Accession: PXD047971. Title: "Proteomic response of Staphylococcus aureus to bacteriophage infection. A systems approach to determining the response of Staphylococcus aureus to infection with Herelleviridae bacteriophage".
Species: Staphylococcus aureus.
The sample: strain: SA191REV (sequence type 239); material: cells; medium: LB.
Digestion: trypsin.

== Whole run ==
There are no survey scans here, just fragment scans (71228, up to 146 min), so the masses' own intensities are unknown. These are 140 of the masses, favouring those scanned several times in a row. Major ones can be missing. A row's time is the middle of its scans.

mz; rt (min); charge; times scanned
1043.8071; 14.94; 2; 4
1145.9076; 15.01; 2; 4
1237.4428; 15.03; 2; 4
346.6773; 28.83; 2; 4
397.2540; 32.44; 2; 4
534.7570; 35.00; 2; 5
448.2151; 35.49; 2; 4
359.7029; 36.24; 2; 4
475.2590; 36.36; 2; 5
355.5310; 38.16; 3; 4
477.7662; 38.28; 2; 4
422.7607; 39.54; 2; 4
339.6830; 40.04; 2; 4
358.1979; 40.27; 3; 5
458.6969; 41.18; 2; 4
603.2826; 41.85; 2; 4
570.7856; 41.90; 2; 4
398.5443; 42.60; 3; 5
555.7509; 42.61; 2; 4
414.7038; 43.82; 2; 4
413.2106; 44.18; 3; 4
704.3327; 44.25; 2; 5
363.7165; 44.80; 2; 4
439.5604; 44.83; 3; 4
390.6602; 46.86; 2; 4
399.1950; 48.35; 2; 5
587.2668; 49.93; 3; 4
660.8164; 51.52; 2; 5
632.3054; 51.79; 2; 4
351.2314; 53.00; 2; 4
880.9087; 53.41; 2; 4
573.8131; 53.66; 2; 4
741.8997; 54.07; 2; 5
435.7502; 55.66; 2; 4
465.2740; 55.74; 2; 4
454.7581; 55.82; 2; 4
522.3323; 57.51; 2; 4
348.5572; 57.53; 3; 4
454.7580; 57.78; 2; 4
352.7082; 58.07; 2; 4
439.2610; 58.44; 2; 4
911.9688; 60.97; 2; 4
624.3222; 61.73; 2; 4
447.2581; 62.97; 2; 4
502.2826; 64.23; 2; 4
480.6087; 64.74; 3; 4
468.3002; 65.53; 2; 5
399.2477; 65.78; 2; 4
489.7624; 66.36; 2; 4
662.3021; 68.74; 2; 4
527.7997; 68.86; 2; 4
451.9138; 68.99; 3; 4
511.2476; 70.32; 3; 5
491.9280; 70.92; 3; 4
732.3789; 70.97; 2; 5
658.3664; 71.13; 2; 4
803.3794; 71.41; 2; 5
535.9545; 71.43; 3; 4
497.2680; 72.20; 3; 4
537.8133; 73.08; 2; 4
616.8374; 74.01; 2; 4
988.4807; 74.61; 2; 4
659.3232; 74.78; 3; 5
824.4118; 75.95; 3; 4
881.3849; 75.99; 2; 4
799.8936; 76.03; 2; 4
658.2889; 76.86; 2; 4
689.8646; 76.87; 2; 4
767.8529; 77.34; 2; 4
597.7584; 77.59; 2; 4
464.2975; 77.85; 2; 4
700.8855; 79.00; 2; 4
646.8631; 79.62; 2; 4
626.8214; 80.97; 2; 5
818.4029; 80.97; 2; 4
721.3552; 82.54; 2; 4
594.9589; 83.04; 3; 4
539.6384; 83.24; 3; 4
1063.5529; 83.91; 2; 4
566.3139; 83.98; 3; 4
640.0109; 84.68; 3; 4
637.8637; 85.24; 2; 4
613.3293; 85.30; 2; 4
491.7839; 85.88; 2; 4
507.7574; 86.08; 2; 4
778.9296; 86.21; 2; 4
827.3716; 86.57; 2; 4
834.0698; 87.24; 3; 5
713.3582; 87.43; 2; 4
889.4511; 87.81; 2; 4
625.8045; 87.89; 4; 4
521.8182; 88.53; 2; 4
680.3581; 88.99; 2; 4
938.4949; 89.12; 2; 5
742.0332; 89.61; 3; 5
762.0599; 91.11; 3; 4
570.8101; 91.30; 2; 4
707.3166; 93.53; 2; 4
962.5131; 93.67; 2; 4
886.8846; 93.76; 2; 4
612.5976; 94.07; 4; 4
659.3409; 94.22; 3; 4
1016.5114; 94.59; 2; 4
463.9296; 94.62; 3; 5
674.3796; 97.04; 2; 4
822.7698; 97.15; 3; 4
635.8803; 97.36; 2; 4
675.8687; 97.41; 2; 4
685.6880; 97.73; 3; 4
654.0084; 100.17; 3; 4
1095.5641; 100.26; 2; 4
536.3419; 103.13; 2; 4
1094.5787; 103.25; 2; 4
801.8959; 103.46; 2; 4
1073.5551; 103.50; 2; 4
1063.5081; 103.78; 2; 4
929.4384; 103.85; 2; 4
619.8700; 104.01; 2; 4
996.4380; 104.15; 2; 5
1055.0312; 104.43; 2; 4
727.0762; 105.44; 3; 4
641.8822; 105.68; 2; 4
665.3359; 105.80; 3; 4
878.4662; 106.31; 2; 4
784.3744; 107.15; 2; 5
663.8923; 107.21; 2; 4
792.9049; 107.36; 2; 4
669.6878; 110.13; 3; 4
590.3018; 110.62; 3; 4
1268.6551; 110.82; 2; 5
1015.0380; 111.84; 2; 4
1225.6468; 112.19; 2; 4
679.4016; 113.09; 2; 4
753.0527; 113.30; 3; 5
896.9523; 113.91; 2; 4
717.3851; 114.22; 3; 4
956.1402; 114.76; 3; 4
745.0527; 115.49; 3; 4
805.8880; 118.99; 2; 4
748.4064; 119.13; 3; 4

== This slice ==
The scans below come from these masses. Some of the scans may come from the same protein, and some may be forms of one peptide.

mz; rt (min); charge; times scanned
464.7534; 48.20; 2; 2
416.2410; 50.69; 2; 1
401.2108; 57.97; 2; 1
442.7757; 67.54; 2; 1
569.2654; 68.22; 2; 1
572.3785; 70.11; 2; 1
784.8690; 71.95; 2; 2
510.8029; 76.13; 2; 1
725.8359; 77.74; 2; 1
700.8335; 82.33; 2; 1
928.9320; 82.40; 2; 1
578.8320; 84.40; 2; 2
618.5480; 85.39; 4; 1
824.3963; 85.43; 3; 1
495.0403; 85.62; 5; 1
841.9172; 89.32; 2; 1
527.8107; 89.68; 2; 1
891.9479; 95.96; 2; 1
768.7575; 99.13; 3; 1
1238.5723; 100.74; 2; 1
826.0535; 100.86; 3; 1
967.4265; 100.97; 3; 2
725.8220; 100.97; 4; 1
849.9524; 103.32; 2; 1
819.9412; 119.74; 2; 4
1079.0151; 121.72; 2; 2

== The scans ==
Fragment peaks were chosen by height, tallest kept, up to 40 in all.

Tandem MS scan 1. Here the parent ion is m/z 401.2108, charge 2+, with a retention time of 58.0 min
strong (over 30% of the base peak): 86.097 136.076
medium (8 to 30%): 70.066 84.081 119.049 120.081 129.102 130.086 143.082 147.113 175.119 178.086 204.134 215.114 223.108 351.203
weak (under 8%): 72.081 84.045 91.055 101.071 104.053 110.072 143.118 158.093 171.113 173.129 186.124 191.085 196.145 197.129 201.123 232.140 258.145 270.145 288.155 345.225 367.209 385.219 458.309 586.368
Best hit: YSSLFGK
Probability: 0.95
Source protein: Fructose-1,6-bisphosphatase class 3 (fbp, Q99RB9)
Peak labels: 84.081 immonium K-NH3, 86.097 immonium L/I, 120.081 immonium F, 129.102 y1-H2O, 130.086 y1-NH3, 136.076 immonium Y, 147.113 y1, 173.129 internal SL-CO, 186.124 y2-H2O, 201.123 internal SL, 204.134 y2, 223.108 a2, 270.145 internal SSL-H2O, 288.155 internal SSL, 351.203 y3

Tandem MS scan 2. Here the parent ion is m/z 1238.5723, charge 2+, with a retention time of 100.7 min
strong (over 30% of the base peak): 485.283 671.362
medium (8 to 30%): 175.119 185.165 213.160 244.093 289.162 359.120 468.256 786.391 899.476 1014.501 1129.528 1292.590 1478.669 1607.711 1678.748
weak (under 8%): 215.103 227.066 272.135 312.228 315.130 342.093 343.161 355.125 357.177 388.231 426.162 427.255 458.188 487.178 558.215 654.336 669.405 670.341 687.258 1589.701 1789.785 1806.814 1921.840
Best hit: IVVDQDQAEWYDDIDWPVNR
Probability: 0.99
Source protein: GNAT family N-acetyltransferase (LB359_01430, A0AAW4Y4E1)
Peak labels: 175.119 y1, 185.165 a2, 213.160 b2, 215.103 internal VD, 244.093 internal DQ, 272.135 y2-NH3, 289.162 y2, 312.228 b3, 315.130 internal DQA, 343.161 internal VDQ, 359.120 internal DQD, 388.231 y3, 427.255 b4, 458.188 internal VDQD, 468.256 y4-NH3, 485.283 y4, 487.178 internal DQDQ, 654.336 y5-NH3, 670.341 b6, 671.362 y5, 786.391 y6, 899.476 y7, 1014.501 y8, 1129.528 y9, 1292.590 y10, 1478.669 y11, 1589.701 y12-H2O, 1607.711 y12, 1678.748 y13, 1789.785 y14-NH3, 1806.814 y14, 1921.840 y15

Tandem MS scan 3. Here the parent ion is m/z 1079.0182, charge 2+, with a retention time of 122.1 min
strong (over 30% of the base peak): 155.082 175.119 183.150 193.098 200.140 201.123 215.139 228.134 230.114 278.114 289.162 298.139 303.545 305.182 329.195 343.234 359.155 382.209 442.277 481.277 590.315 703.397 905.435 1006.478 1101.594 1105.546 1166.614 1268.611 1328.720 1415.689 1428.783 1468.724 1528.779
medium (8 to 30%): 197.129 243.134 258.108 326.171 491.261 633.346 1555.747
Best hit: EITQESSLYVTGTITEDNR picked at isotope +1
Probability: 0.90
Peak labels: 175.119 y1, 215.139 a2, 243.134 b2, 289.162 y2, 326.171 b3-H2O, 359.155 internal TQE, 905.435 y8, 1006.478 y9, 1105.546 y10, 1268.611 y11, 1468.724 y13, 1555.747 y14

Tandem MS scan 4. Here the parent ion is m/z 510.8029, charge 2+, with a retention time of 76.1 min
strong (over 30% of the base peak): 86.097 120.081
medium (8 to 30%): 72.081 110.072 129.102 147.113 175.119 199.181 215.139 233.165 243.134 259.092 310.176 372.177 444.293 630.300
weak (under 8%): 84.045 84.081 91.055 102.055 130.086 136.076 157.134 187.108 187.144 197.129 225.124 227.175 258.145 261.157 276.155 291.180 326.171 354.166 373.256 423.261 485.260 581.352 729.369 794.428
Best hit: IIEELLYK
Probability: 0.80
Source protein: Fructose-1,6-bisphosphatase class 3 (fbp, Q99RB9), if the peptide is right
Peak labels: 84.045 immonium E-H2O, 84.081 immonium K-NH3, 86.097 immonium L/I, 102.055 immonium E, 129.102 y1-H2O, 130.086 y1-NH3, 136.076 immonium Y, 147.113 y1, 199.181 a2, 215.139 internal IE-CO, 225.124 internal IE-H2O, 227.175 b2, 243.134 internal IE, 259.092 internal EE, 310.176 y2, 354.166 internal IEE-H2O, 372.177 internal IEE, 423.261 y3, 485.260 b4, 794.428 y6

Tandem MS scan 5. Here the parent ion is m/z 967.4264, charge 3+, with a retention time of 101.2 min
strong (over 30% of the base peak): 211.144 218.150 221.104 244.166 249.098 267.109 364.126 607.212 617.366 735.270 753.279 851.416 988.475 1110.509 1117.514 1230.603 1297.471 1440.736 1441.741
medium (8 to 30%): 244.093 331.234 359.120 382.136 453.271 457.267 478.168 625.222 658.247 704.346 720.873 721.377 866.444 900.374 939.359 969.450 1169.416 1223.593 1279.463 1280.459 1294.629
Best hit: EHDNEQWDDQYPLLEHFEEDIAK
Probability: 0.99
Source protein: GNAT family N-acetyltransferase (LB359_01430, A0AAW4Y4E1)
Peak labels: 211.144 internal PL, 218.150 y2, 244.093 internal NE, 249.098 b2-H2O, 267.109 b2, 331.234 y3, 359.120 internal DNE, 364.126 b3-H2O, 382.136 b3, 453.271 internal PLLE, 478.168 b4-H2O, 607.212 b5-H2O, 625.222 b5, 704.346 y6, 720.873 y12^2, 721.377 y12^2 13C, 735.270 b6-H2O, 753.279 b6, 851.416 y7, 939.359 b7, 988.475 y8, 1117.514 y9, 1169.416 b9, 1230.603 y10, 1279.463 b10-H2O, 1280.459 b10-H2O 13C, 1297.471 b10, 1440.736 y12, 1441.741 y12 13C

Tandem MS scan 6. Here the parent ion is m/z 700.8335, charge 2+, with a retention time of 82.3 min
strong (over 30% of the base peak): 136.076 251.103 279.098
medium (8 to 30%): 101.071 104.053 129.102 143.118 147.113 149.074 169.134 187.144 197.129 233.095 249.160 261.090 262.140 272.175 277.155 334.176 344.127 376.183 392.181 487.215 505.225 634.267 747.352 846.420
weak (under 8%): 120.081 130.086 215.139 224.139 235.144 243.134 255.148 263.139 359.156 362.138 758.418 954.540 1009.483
Best hit: DYLYVLEENDK
Probability: 0.99
Source protein: GNAT family N-acetyltransferase (LB359_01430, A0AAW4Y4E1)
Peak labels: 129.102 y1-H2O, 130.086 y1-NH3, 136.076 immonium Y, 147.113 y1, 215.139 internal LE-CO, 235.144 internal YV-CO, 243.134 internal LE, 249.160 internal YL-CO, 251.103 a2, 261.090 b2-H2O, 262.140 y2, 263.139 internal YV, 277.155 internal YL, 279.098 b2, 359.156 y3-NH3, 376.183 y3, 392.181 b3, 487.215 y4-H2O, 505.225 y4, 634.267 y5, 747.352 y6, 846.420 y7, 1009.483 y8

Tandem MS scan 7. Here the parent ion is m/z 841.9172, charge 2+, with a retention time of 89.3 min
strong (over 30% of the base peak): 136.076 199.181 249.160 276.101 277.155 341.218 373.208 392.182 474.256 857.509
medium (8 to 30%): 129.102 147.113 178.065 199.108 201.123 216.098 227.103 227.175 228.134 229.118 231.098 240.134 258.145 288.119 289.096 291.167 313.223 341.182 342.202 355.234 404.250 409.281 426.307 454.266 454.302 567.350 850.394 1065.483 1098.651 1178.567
Best hit: YLDLLSQNFDTPEK
Probability: 0.99
Source protein: Fructose-1,6-bisphosphatase class 3 (fbp, Q99RB9)
Peak labels: 129.102 y1-H2O, 136.076 immonium Y, 147.113 y1, 199.108 internal TP, 201.123 internal LS, 216.098 internal SQ, 227.103 internal PE, 229.118 internal LD, 249.160 a2, 258.145 y2-H2O, 277.155 b2, 342.202 internal LDL, 373.208 y3, 392.182 b3, 474.256 y4, 850.394 y7, 1065.483 y9, 1178.567 y10
Another precursor seems to contribute: IITEGAGALPTAAILSGK, 2+, precursor 841.99. Ions: 227.175 b2, 291.167 y3, 404.250 y4, 857.509 y9, 1098.651 y12

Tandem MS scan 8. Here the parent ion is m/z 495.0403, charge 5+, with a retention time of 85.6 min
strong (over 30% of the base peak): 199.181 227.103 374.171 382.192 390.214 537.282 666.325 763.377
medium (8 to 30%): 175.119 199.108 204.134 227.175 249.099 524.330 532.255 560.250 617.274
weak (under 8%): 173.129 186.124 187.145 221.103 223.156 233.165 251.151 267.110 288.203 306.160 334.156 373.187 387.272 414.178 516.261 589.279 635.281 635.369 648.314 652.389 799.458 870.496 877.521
Best hit: GTEHFVSDLHGEYEAFQHVLR
Probability: 0.90
Source protein: Fructose-1,6-bisphosphatase class 3 (fbp, Q99RB9)
Peak labels: 175.119 y1, 288.203 y2, 387.272 y3, 524.330 y4, 635.369 y5-NH3, 652.389 y5, 666.325 y11-NH3^2, 799.458 y6, 870.496 y7

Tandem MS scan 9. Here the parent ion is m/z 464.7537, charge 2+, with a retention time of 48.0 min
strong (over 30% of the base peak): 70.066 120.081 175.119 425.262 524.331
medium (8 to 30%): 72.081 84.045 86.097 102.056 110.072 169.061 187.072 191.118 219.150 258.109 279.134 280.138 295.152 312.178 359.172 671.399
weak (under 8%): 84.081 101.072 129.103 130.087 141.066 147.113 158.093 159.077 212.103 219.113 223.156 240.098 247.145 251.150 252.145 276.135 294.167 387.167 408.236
Best hit: EGAFVIHR
Probability: 0.99
Source protein: GNAT family N-acetyltransferase (LB359_01430, A0AAW4Y4E1)
Peak labels: 72.081 immonium V, 84.045 immonium E-H2O, 86.097 immonium L/I, 102.056 a1, 110.072 immonium H, 120.081 immonium F, 158.093 y1-NH3, 159.077 a2, 169.061 b2-H2O, 175.119 y1, 187.072 b2, 191.118 internal AF-CO, 219.113 internal AF, 219.150 internal FV-CO, 223.156 internal IH-CO, 240.098 b3-H2O, 247.145 internal FV, 251.150 internal IH, 258.109 b3, 276.135 internal GAF, 294.167 y2-H2O, 295.152 y2-NH3, 312.178 y2, 387.167 b4-H2O, 408.236 y3-NH3, 425.262 y3, 524.331 y4, 671.399 y5

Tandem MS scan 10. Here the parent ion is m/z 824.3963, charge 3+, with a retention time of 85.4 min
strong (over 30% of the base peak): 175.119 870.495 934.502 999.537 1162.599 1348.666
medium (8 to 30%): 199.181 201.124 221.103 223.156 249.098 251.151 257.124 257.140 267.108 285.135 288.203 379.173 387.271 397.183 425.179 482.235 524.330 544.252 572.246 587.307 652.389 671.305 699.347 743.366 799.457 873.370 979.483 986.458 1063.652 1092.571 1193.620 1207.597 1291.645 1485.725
The same neutral mass as scan 8, at another charge and at about the same time. The peaks in common include scan 8's y1, y2, y3, y4, y5, y6 and y7.
Best hit: GTEHFVSDLHGEYEAFQHVLR
Probability: 0.99
Source protein: Fructose-1,6-bisphosphatase class 3 (fbp, Q99RB9)
Peak labels: 175.119 y1, 223.156 internal LH-CO, 249.098 internal EH-H2O, 251.151 internal LH, 257.140 internal HF-CO, 267.108 internal EH, 285.135 internal HF, 288.203 y2, 387.271 y3, 397.183 a4, 425.179 b4, 524.330 y4, 544.252 a5, 572.246 b5, 652.389 y5, 743.366 y12^2, 799.457 y6, 870.495 y7, 873.370 b8, 986.458 b9, 999.537 y8, 1162.599 y9, 1291.645 y10, 1348.666 y11, 1485.725 y12

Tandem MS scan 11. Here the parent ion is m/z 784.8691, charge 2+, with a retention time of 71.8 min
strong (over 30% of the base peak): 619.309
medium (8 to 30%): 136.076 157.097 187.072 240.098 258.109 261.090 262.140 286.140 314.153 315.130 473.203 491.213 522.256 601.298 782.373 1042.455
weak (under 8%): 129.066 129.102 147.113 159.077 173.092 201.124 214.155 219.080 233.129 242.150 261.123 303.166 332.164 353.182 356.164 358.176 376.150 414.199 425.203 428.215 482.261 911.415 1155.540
Best hit: VGEQLMEYPPYDK
Probability: 0.99
Source protein: GNAT family N-acetyltransferase (LB359_01430, A0AAW4Y4E1)
Peak labels: 129.102 a2, 136.076 immonium Y, 147.113 y1, 157.097 b2, 159.077 internal GE-CO, 187.072 internal GE, 214.155 internal QL-CO, 233.129 internal YP-CO, 240.098 internal EQ-H2O, 242.150 internal QL, 258.109 internal EQ, 261.090 internal ME, 261.123 internal YP, 262.140 y2, 286.140 b3, 315.130 internal GEQ, 358.176 internal YPP, 376.150 internal PYD, 414.199 b4, 425.203 y3, 428.215 internal GEQL, 473.203 internal PPYD, 522.256 y4, 601.298 y5-H2O, 619.309 y5, 782.373 y6, 911.415 y7, 1042.455 y8, 1155.540 y9

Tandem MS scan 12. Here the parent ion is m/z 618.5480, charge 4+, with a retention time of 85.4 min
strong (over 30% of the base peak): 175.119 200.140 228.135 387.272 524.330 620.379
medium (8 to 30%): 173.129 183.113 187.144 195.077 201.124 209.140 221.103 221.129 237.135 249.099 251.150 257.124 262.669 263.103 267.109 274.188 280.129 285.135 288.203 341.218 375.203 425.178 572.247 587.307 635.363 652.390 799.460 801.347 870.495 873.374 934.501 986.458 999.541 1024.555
Same neutral mass as scan 8, in a different charge state and at about the same time. Shared peaks include scan 8's y1, y2, y3, y4, y5, y6 and y7.
Best hit: GTEHFVSDLHGEYEAFQHVLR
Probability: 0.99
Source protein: Fructose-1,6-bisphosphatase class 3 (fbp, Q99RB9)
Peak labels: 175.119 y1, 262.669 y4^2, 288.203 y2, 387.272 y3, 425.178 b4, 524.330 y4, 572.247 b5, 635.363 y5-NH3, 652.390 y5, 799.460 y6, 801.347 b14^2, 870.495 y7, 873.374 b8, 986.458 b9, 999.541 y8

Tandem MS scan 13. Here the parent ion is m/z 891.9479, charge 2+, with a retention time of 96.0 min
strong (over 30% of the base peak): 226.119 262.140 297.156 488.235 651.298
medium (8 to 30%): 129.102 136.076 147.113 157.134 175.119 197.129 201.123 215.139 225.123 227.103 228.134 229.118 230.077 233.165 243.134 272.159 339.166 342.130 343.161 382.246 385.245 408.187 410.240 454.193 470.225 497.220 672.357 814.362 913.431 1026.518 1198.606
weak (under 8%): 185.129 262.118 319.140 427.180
Best hit: ELNDLTALVYYPEDK
Probability: 0.99
Source protein: Fructose-1,6-bisphosphatase class 3 (fbp, Q99RB9)
Peak labels: 129.102 y1-H2O, 136.076 immonium Y, 147.113 y1, 157.134 internal AL-CO, 185.129 internal AL, 201.123 internal DL-CO, 215.139 a2, 225.123 b2-H2O, 227.103 internal PE, 228.134 internal LN, 229.118 internal DL, 230.077 internal ND, 243.134 b2, 262.140 y2, 339.166 b3-H2O, 342.130 internal PED, 343.161 internal LND, 385.245 internal TALV, 454.193 b4-H2O, 470.225 y4-H2O, 488.235 y4, 651.298 y5, 814.362 y6, 913.431 y7, 1026.518 y8, 1198.606 y10

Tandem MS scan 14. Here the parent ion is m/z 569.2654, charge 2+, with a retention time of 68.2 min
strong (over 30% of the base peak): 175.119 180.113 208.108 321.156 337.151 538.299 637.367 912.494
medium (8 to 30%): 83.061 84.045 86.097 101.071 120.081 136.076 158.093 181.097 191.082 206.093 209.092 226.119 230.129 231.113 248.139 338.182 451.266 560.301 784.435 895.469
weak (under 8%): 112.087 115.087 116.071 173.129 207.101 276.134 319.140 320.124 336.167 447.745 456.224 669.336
Best hit: GEPFYAYYK
Probability: 0.60
Source protein: GNAT family N-acetyltransferase (LB359_01430, A0AAW4Y4E1), if the peptide is right
Peak labels: 84.045 immonium E-H2O, 120.081 immonium F, 136.076 immonium Y

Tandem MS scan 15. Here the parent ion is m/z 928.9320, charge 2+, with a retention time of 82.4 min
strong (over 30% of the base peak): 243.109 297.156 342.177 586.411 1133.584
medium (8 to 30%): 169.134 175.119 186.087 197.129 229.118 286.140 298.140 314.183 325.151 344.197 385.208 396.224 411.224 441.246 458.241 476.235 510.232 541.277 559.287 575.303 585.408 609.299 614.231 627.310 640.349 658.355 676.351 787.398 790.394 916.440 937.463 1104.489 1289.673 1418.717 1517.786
Best hit: DNPAELLPEEEEVMNK
Probability: 0.60
Source protein: Fructose-1,6-bisphosphatase class 3 (fbp, Q99RB9) (or a close relative), if the peptide is right
Peak labels: 609.299 y10^2, 1104.489 y9

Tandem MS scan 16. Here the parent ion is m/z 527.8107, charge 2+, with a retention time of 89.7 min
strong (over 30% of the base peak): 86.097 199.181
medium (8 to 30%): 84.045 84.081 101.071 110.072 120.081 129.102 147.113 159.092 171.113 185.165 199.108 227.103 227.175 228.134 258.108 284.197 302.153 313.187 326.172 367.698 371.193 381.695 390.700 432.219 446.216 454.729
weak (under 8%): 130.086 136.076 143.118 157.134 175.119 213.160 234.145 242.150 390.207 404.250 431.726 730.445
Best hit: no confident match

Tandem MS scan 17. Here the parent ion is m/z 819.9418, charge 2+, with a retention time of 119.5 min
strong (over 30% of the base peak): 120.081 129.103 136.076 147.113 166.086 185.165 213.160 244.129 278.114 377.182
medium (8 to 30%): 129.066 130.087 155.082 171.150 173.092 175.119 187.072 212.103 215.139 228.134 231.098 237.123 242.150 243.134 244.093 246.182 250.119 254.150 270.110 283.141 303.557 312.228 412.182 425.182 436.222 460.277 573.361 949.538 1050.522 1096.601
Best hit: GAATELFNYVIDVVK
Probability: 0.99
Source protein: GNAT family N-acetyltransferase (LB359_01430, A0AAW4Y4E1)
Peak labels: 120.081 immonium F, 129.066 b2, 129.103 y1-H2O, 130.087 y1-NH3, 136.076 immonium Y, 147.113 y1, 244.129 internal AAT, 246.182 y2, 283.141 b4-H2O, 377.182 internal NYV, 412.182 b5-H2O, 425.182 internal FNY, 460.277 y4, 573.361 y5, 949.538 y8, 1096.601 y9

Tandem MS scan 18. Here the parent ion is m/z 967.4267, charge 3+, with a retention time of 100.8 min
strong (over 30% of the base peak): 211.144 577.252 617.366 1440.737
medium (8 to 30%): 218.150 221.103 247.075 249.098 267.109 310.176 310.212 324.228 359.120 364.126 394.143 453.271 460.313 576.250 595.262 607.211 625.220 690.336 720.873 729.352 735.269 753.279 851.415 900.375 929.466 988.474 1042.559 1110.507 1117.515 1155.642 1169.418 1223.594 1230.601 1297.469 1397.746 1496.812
The same precursor as scan 5 and at about the same time. The peaks in common include scan 5's b10, y2, y7, y8, y9, y10, y12 and y12^2.
Best hit: EHDNEQWDDQYPLLEHFEEDIAK
Probability: 0.99
Source protein: GNAT family N-acetyltransferase (LB359_01430, A0AAW4Y4E1)
Peak labels: 218.150 y2, 249.098 b2-H2O, 267.109 b2, 324.228 internal PLL, 359.120 internal DNE, 364.126 b3-H2O, 453.271 internal PLLE, 607.211 b5-H2O, 625.220 b5, 720.873 y12^2, 735.269 b6-H2O, 753.279 b6, 851.415 y7, 988.474 y8, 1117.515 y9, 1169.418 b9, 1230.601 y10, 1297.469 b10, 1440.737 y12

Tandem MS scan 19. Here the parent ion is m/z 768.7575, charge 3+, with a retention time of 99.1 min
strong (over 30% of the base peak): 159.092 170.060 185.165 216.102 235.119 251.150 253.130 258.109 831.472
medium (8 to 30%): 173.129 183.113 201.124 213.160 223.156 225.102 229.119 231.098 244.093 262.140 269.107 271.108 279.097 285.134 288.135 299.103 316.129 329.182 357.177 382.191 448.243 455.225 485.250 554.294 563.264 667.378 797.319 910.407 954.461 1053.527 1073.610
Best hit: GAEVILTDTFALNKPAQGLFAK
Probability: 0.60
Source protein: GNAT family N-acetyltransferase (LB359_01430, A0AAW4Y4E1), if the peptide is right
Peak labels: 183.113 y3^2, 201.124 y2-NH3, 258.109 b3, 329.182 a4, 357.177 b4, 831.472 y8, 1073.610 y10
Another precursor seems to contribute: SIFHVMDFISVDK, 2+, precursor 769.39. Ions: 262.140 y2, 448.243 y4, 485.250 b4, 954.461 y8, 1053.527 y9

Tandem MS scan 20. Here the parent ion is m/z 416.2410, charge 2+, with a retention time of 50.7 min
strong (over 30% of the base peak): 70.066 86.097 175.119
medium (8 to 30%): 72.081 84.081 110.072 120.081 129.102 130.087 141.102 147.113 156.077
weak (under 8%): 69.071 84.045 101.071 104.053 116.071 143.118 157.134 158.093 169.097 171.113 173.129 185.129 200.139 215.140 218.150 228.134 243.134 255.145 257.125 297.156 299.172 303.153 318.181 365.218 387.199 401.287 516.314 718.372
Best hit: PAQGLFAK
Probability: 0.60
Source protein: GNAT family N-acetyltransferase (LB359_01430, A0AAW4Y4E1), if the peptide is right
Peak labels: 70.066 immonium P, 84.045 immonium Q-NH3, 84.081 immonium K-NH3, 86.097 immonium L/I, 101.071 immonium Q, 120.081 immonium F, 129.102 y1-H2O, 130.087 y1-NH3, 141.102 a2, 143.118 internal GL-CO, 147.113 y1, 169.097 b2, 171.113 internal GL, 200.139 y2-H2O, 218.150 y2, 257.125 internal AQG, 297.156 b3, 299.172 internal QGL, 318.181 internal GLF, 365.218 y3

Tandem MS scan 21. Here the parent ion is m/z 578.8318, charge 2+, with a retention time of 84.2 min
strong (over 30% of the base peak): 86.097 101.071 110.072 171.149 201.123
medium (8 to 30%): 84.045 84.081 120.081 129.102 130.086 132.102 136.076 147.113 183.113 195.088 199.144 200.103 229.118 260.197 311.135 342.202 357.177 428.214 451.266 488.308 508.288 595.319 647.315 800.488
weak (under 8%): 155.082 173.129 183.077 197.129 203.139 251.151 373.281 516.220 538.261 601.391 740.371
Best hit: DLQAQIDILK
Probability: 0.99
Source protein: a variant or close relative of Fructose-1,6-bisphosphatase class 3 (fbp, Q99RB9)
Peak labels: 84.045 immonium Q-NH3, 84.081 immonium K-NH3, 86.097 immonium L/I, 101.071 immonium Q, 129.102 y1-H2O, 130.086 y1-NH3, 147.113 y1, 200.103 internal QA, 201.123 a2, 229.118 b2, 260.197 y2, 342.202 internal IDI, 357.177 b3, 373.281 y3, 428.214 b4, 488.308 y4, 538.261 b5-H2O, 601.391 y5, 800.488 y7

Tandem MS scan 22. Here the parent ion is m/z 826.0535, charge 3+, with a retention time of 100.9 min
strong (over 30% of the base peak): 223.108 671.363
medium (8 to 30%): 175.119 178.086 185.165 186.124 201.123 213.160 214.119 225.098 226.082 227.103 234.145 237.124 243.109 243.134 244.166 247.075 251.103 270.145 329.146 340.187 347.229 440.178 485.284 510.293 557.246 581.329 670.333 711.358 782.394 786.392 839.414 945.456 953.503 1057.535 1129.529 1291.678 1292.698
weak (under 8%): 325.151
Same neutral mass as scan 2, at another charge and at about the same time. Recurring here: scan 2's b2, y1, y4, y5, y6 and y9.
Best hit: IVVDQDQAEWYDDIDWPVNR
Probability: 0.90
Source protein: GNAT family N-acetyltransferase (LB359_01430, A0AAW4Y4E1)
Peak labels: 175.119 y1, 185.165 a2, 213.160 b2, 329.146 internal QAE, 485.284 y4, 671.363 y5, 786.392 y6, 1129.529 y9

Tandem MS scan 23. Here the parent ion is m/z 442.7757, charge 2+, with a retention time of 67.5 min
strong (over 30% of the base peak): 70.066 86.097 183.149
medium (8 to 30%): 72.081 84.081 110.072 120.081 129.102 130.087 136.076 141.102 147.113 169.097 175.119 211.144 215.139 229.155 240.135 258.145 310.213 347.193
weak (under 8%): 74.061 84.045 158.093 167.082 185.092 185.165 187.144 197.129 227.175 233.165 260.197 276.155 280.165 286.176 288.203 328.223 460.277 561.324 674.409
Best hit: PLLTLAEK
Probability: 0.99
Source protein: Fructose-1,6-bisphosphatase class 3 (fbp, Q99RB9)
Peak labels: 70.066 immonium P, 74.061 immonium T, 84.045 immonium E-H2O, 84.081 immonium K-NH3, 86.097 immonium L/I, 129.102 y1-H2O, 130.087 y1-NH3, 147.113 y1, 183.149 a2, 187.144 internal LT-CO, 197.129 internal LT-H2O, 211.144 b2, 215.139 internal LT, 227.175 internal LL, 258.145 y2-H2O, 276.155 y2, 286.176 internal TLA, 310.213 internal LLT-H2O, 328.223 internal LLT, 347.193 y3, 460.277 y4, 561.324 y5, 674.409 y6

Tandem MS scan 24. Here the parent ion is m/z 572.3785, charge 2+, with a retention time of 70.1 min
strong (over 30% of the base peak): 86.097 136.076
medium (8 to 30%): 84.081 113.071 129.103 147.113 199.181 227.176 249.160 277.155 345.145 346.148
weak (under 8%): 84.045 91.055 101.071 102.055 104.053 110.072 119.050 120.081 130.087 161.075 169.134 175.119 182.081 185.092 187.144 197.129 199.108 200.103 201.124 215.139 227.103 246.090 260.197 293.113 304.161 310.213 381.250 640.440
Best hit: LYVKPVLALK
Probability: 0.90
Source protein: Phosphoribosylformylglycinamidine cyclo-ligase (purM, P67721)
Peak labels: 84.081 immonium K-NH3, 86.097 immonium L/I, 129.103 y1-H2O, 130.087 y1-NH3, 136.076 immonium Y, 147.113 y1, 169.134 internal PV-CO, 197.129 internal PV, 249.160 a2, 260.197 y2, 277.155 b2, 310.213 internal PVL, 381.250 internal PVLA, 640.440 y6

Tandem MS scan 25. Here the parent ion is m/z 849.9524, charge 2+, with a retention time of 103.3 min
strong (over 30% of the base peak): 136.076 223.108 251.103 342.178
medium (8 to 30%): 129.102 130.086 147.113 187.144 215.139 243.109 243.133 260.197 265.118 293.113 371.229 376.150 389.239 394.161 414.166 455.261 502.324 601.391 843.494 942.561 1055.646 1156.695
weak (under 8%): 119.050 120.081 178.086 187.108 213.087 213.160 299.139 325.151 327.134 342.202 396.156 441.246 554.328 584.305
Best hit: SYYETLVNQVIELK
Probability: 0.99
Source protein: Fructose-1,6-bisphosphatase class 3 (fbp, Q99RB9)
Peak labels: 129.102 y1-H2O, 130.086 y1-NH3, 136.076 immonium Y, 147.113 y1, 187.144 internal TL-CO, 213.160 internal LV, 215.139 internal TL, 223.108 a2, 243.109 internal NQ, 243.133 internal IE, 251.103 b2, 260.197 y2, 265.118 internal YE-CO, 293.113 internal YE, 299.139 internal YY-CO, 327.134 internal YY, 342.178 internal VNQ, 342.202 internal VIE, 371.229 y3-H2O, 376.150 internal YET-H2O, 389.239 y3, 394.161 internal YET, 396.156 b3-H2O, 414.166 b3, 441.246 internal VNQV, 455.261 internal LVNQ, 502.324 y4, 601.391 y5, 843.494 y7, 942.561 y8, 1055.646 y9, 1156.695 y10

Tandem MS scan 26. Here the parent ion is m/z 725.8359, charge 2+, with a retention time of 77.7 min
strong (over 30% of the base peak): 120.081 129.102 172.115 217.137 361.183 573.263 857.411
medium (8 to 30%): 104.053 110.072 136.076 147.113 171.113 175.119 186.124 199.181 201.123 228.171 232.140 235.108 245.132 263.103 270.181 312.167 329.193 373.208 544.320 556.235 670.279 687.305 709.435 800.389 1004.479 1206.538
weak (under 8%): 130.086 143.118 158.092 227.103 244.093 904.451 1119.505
Best hit: MLSDFGLNPDEGR
Probability: 0.99
Source protein: Fructose-1,6-bisphosphatase class 3 (fbp, Q99RB9)
Peak labels: 104.053 immonium M, 120.081 immonium F, 143.118 internal GL-CO, 158.092 y1-NH3, 171.113 internal GL, 175.119 y1, 201.123 internal LS, 217.137 a2, 232.140 y2, 235.108 internal DF-CO, 245.132 b2, 263.103 internal DF, 361.183 y3, 556.235 y5-NH3, 573.263 y5, 670.279 y6-NH3, 687.305 y6, 800.389 y7, 857.411 y8, 1004.479 y9, 1119.505 y10, 1206.538 y11

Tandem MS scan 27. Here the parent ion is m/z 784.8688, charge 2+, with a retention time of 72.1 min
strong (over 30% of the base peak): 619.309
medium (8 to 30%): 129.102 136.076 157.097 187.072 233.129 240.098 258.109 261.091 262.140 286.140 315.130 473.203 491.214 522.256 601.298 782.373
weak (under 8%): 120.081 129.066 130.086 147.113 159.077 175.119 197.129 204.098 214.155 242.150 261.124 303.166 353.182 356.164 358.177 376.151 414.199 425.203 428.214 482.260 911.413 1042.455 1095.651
The same precursor as scan 11 and at about the same time. The peaks in common include scan 11's y1, y2, y3, y4, y5, y6, y7 and y8.
Best hit: VGEQLMEYPPYDK
Probability: 0.99
Source protein: GNAT family N-acetyltransferase (LB359_01430, A0AAW4Y4E1)
Peak labels: 129.102 a2, 130.086 y1-NH3, 136.076 immonium Y, 147.113 y1, 157.097 b2, 159.077 internal GE-CO, 187.072 internal GE, 214.155 internal QL-CO, 233.129 internal YP-CO, 240.098 internal EQ-H2O, 242.150 internal QL, 258.109 internal EQ, 261.091 internal ME, 261.124 internal YP, 262.140 y2, 286.140 b3, 315.130 internal GEQ, 358.177 internal YPP, 376.151 internal PYD, 414.199 b4, 425.203 y3, 428.214 internal GEQL, 473.203 internal PPYD, 522.256 y4, 601.298 y5-H2O, 619.309 y5, 782.373 y6, 911.413 y7, 1042.455 y8

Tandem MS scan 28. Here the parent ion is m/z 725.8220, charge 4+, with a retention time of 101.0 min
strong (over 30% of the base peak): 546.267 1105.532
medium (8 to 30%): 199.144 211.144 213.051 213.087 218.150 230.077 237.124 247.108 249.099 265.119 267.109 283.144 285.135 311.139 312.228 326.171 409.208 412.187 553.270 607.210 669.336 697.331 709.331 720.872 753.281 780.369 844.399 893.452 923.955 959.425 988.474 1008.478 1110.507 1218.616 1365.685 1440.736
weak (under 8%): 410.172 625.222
Same neutral mass as scan 18, in a different charge state and at about the same time. Recurring here: that scan's b2, b5, b6, y2, y8, y12 and y12^2.
Best hit: EHDNEQWDDQYPLLEHFEEDIAK
Probability: 0.90
Source protein: GNAT family N-acetyltransferase (LB359_01430, A0AAW4Y4E1)
Peak labels: 218.150 y2, 249.099 b2-H2O, 267.109 b2, 607.210 b5-H2O, 625.222 b5, 720.872 y12^2, 753.281 b6, 923.955 y15^2, 988.474 y8, 1440.736 y12

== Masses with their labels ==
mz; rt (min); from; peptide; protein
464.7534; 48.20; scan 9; EGAFVIHR; GNAT family N-acetyltransferase (A0AAW4Y4E1)
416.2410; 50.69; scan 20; PAQGLFAK (uncertain); GNAT family N-acetyltransferase (A0AAW4Y4E1), if the peptide is right
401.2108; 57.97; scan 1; YSSLFGK; fbp
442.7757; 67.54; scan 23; PLLTLAEK; fbp
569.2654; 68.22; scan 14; GEPFYAYYK (uncertain); GNAT family N-acetyltransferase (A0AAW4Y4E1), if the peptide is right
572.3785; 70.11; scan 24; LYVKPVLALK; purM
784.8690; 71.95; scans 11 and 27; VGEQLMEYPPYDK; GNAT family N-acetyltransferase (A0AAW4Y4E1)
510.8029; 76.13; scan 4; IIEELLYK (uncertain); fbp, if the peptide is right
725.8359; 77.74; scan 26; MLSDFGLNPDEGR; fbp
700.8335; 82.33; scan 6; DYLYVLEENDK; GNAT family N-acetyltransferase (A0AAW4Y4E1)
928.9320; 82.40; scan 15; DNPAELLPEEEEVMNK (uncertain); fbp (or a close relative), if the peptide is right
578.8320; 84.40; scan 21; DLQAQIDILK; a variant or close relative of fbp
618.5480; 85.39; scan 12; GTEHFVSDLHGEYEAFQHVLR; fbp
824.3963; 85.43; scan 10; GTEHFVSDLHGEYEAFQHVLR; fbp
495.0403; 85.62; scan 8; GTEHFVSDLHGEYEAFQHVLR; fbp
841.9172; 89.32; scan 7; YLDLLSQNFDTPEK; fbp
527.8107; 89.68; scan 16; unlabelled; -
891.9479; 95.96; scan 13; ELNDLTALVYYPEDK; fbp
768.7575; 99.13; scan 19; GAEVILTDTFALNKPAQGLFAK (uncertain); GNAT family N-acetyltransferase (A0AAW4Y4E1), if the peptide is right
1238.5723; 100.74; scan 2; IVVDQDQAEWYDDIDWPVNR; GNAT family N-acetyltransferase (A0AAW4Y4E1)
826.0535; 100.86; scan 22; IVVDQDQAEWYDDIDWPVNR; GNAT family N-acetyltransferase (A0AAW4Y4E1)
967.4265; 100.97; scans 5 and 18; EHDNEQWDDQYPLLEHFEEDIAK; GNAT family N-acetyltransferase (A0AAW4Y4E1)
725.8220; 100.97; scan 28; EHDNEQWDDQYPLLEHFEEDIAK; GNAT family N-acetyltransferase (A0AAW4Y4E1)
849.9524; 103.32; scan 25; SYYETLVNQVIELK; fbp
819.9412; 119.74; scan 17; GAATELFNYVIDVVK; GNAT family N-acetyltransferase (A0AAW4Y4E1)
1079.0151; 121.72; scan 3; EITQESSLYVTGTITEDNR picked at isotope +1; -

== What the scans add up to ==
- Scans 1, 7, 8, 10, 12, 13, 21, 23, 25 and 26: 8 peptides of Fructose-1,6-bisphosphatase class 3 (fbp, Q99RB9) or of its close relatives. Scans 4 and 15 may belong here too.
- Scans 2, 5, 6, 9, 11, 17, 18, 22, 27 and 28: 6 peptides of GNAT family N-acetyltransferase (LB359_01430, A0AAW4Y4E1). These scans cover residues 26-59, 64-91, 100-114 and 144-156 of its 171 residues. Scans 14, 19 and 20 may belong here too.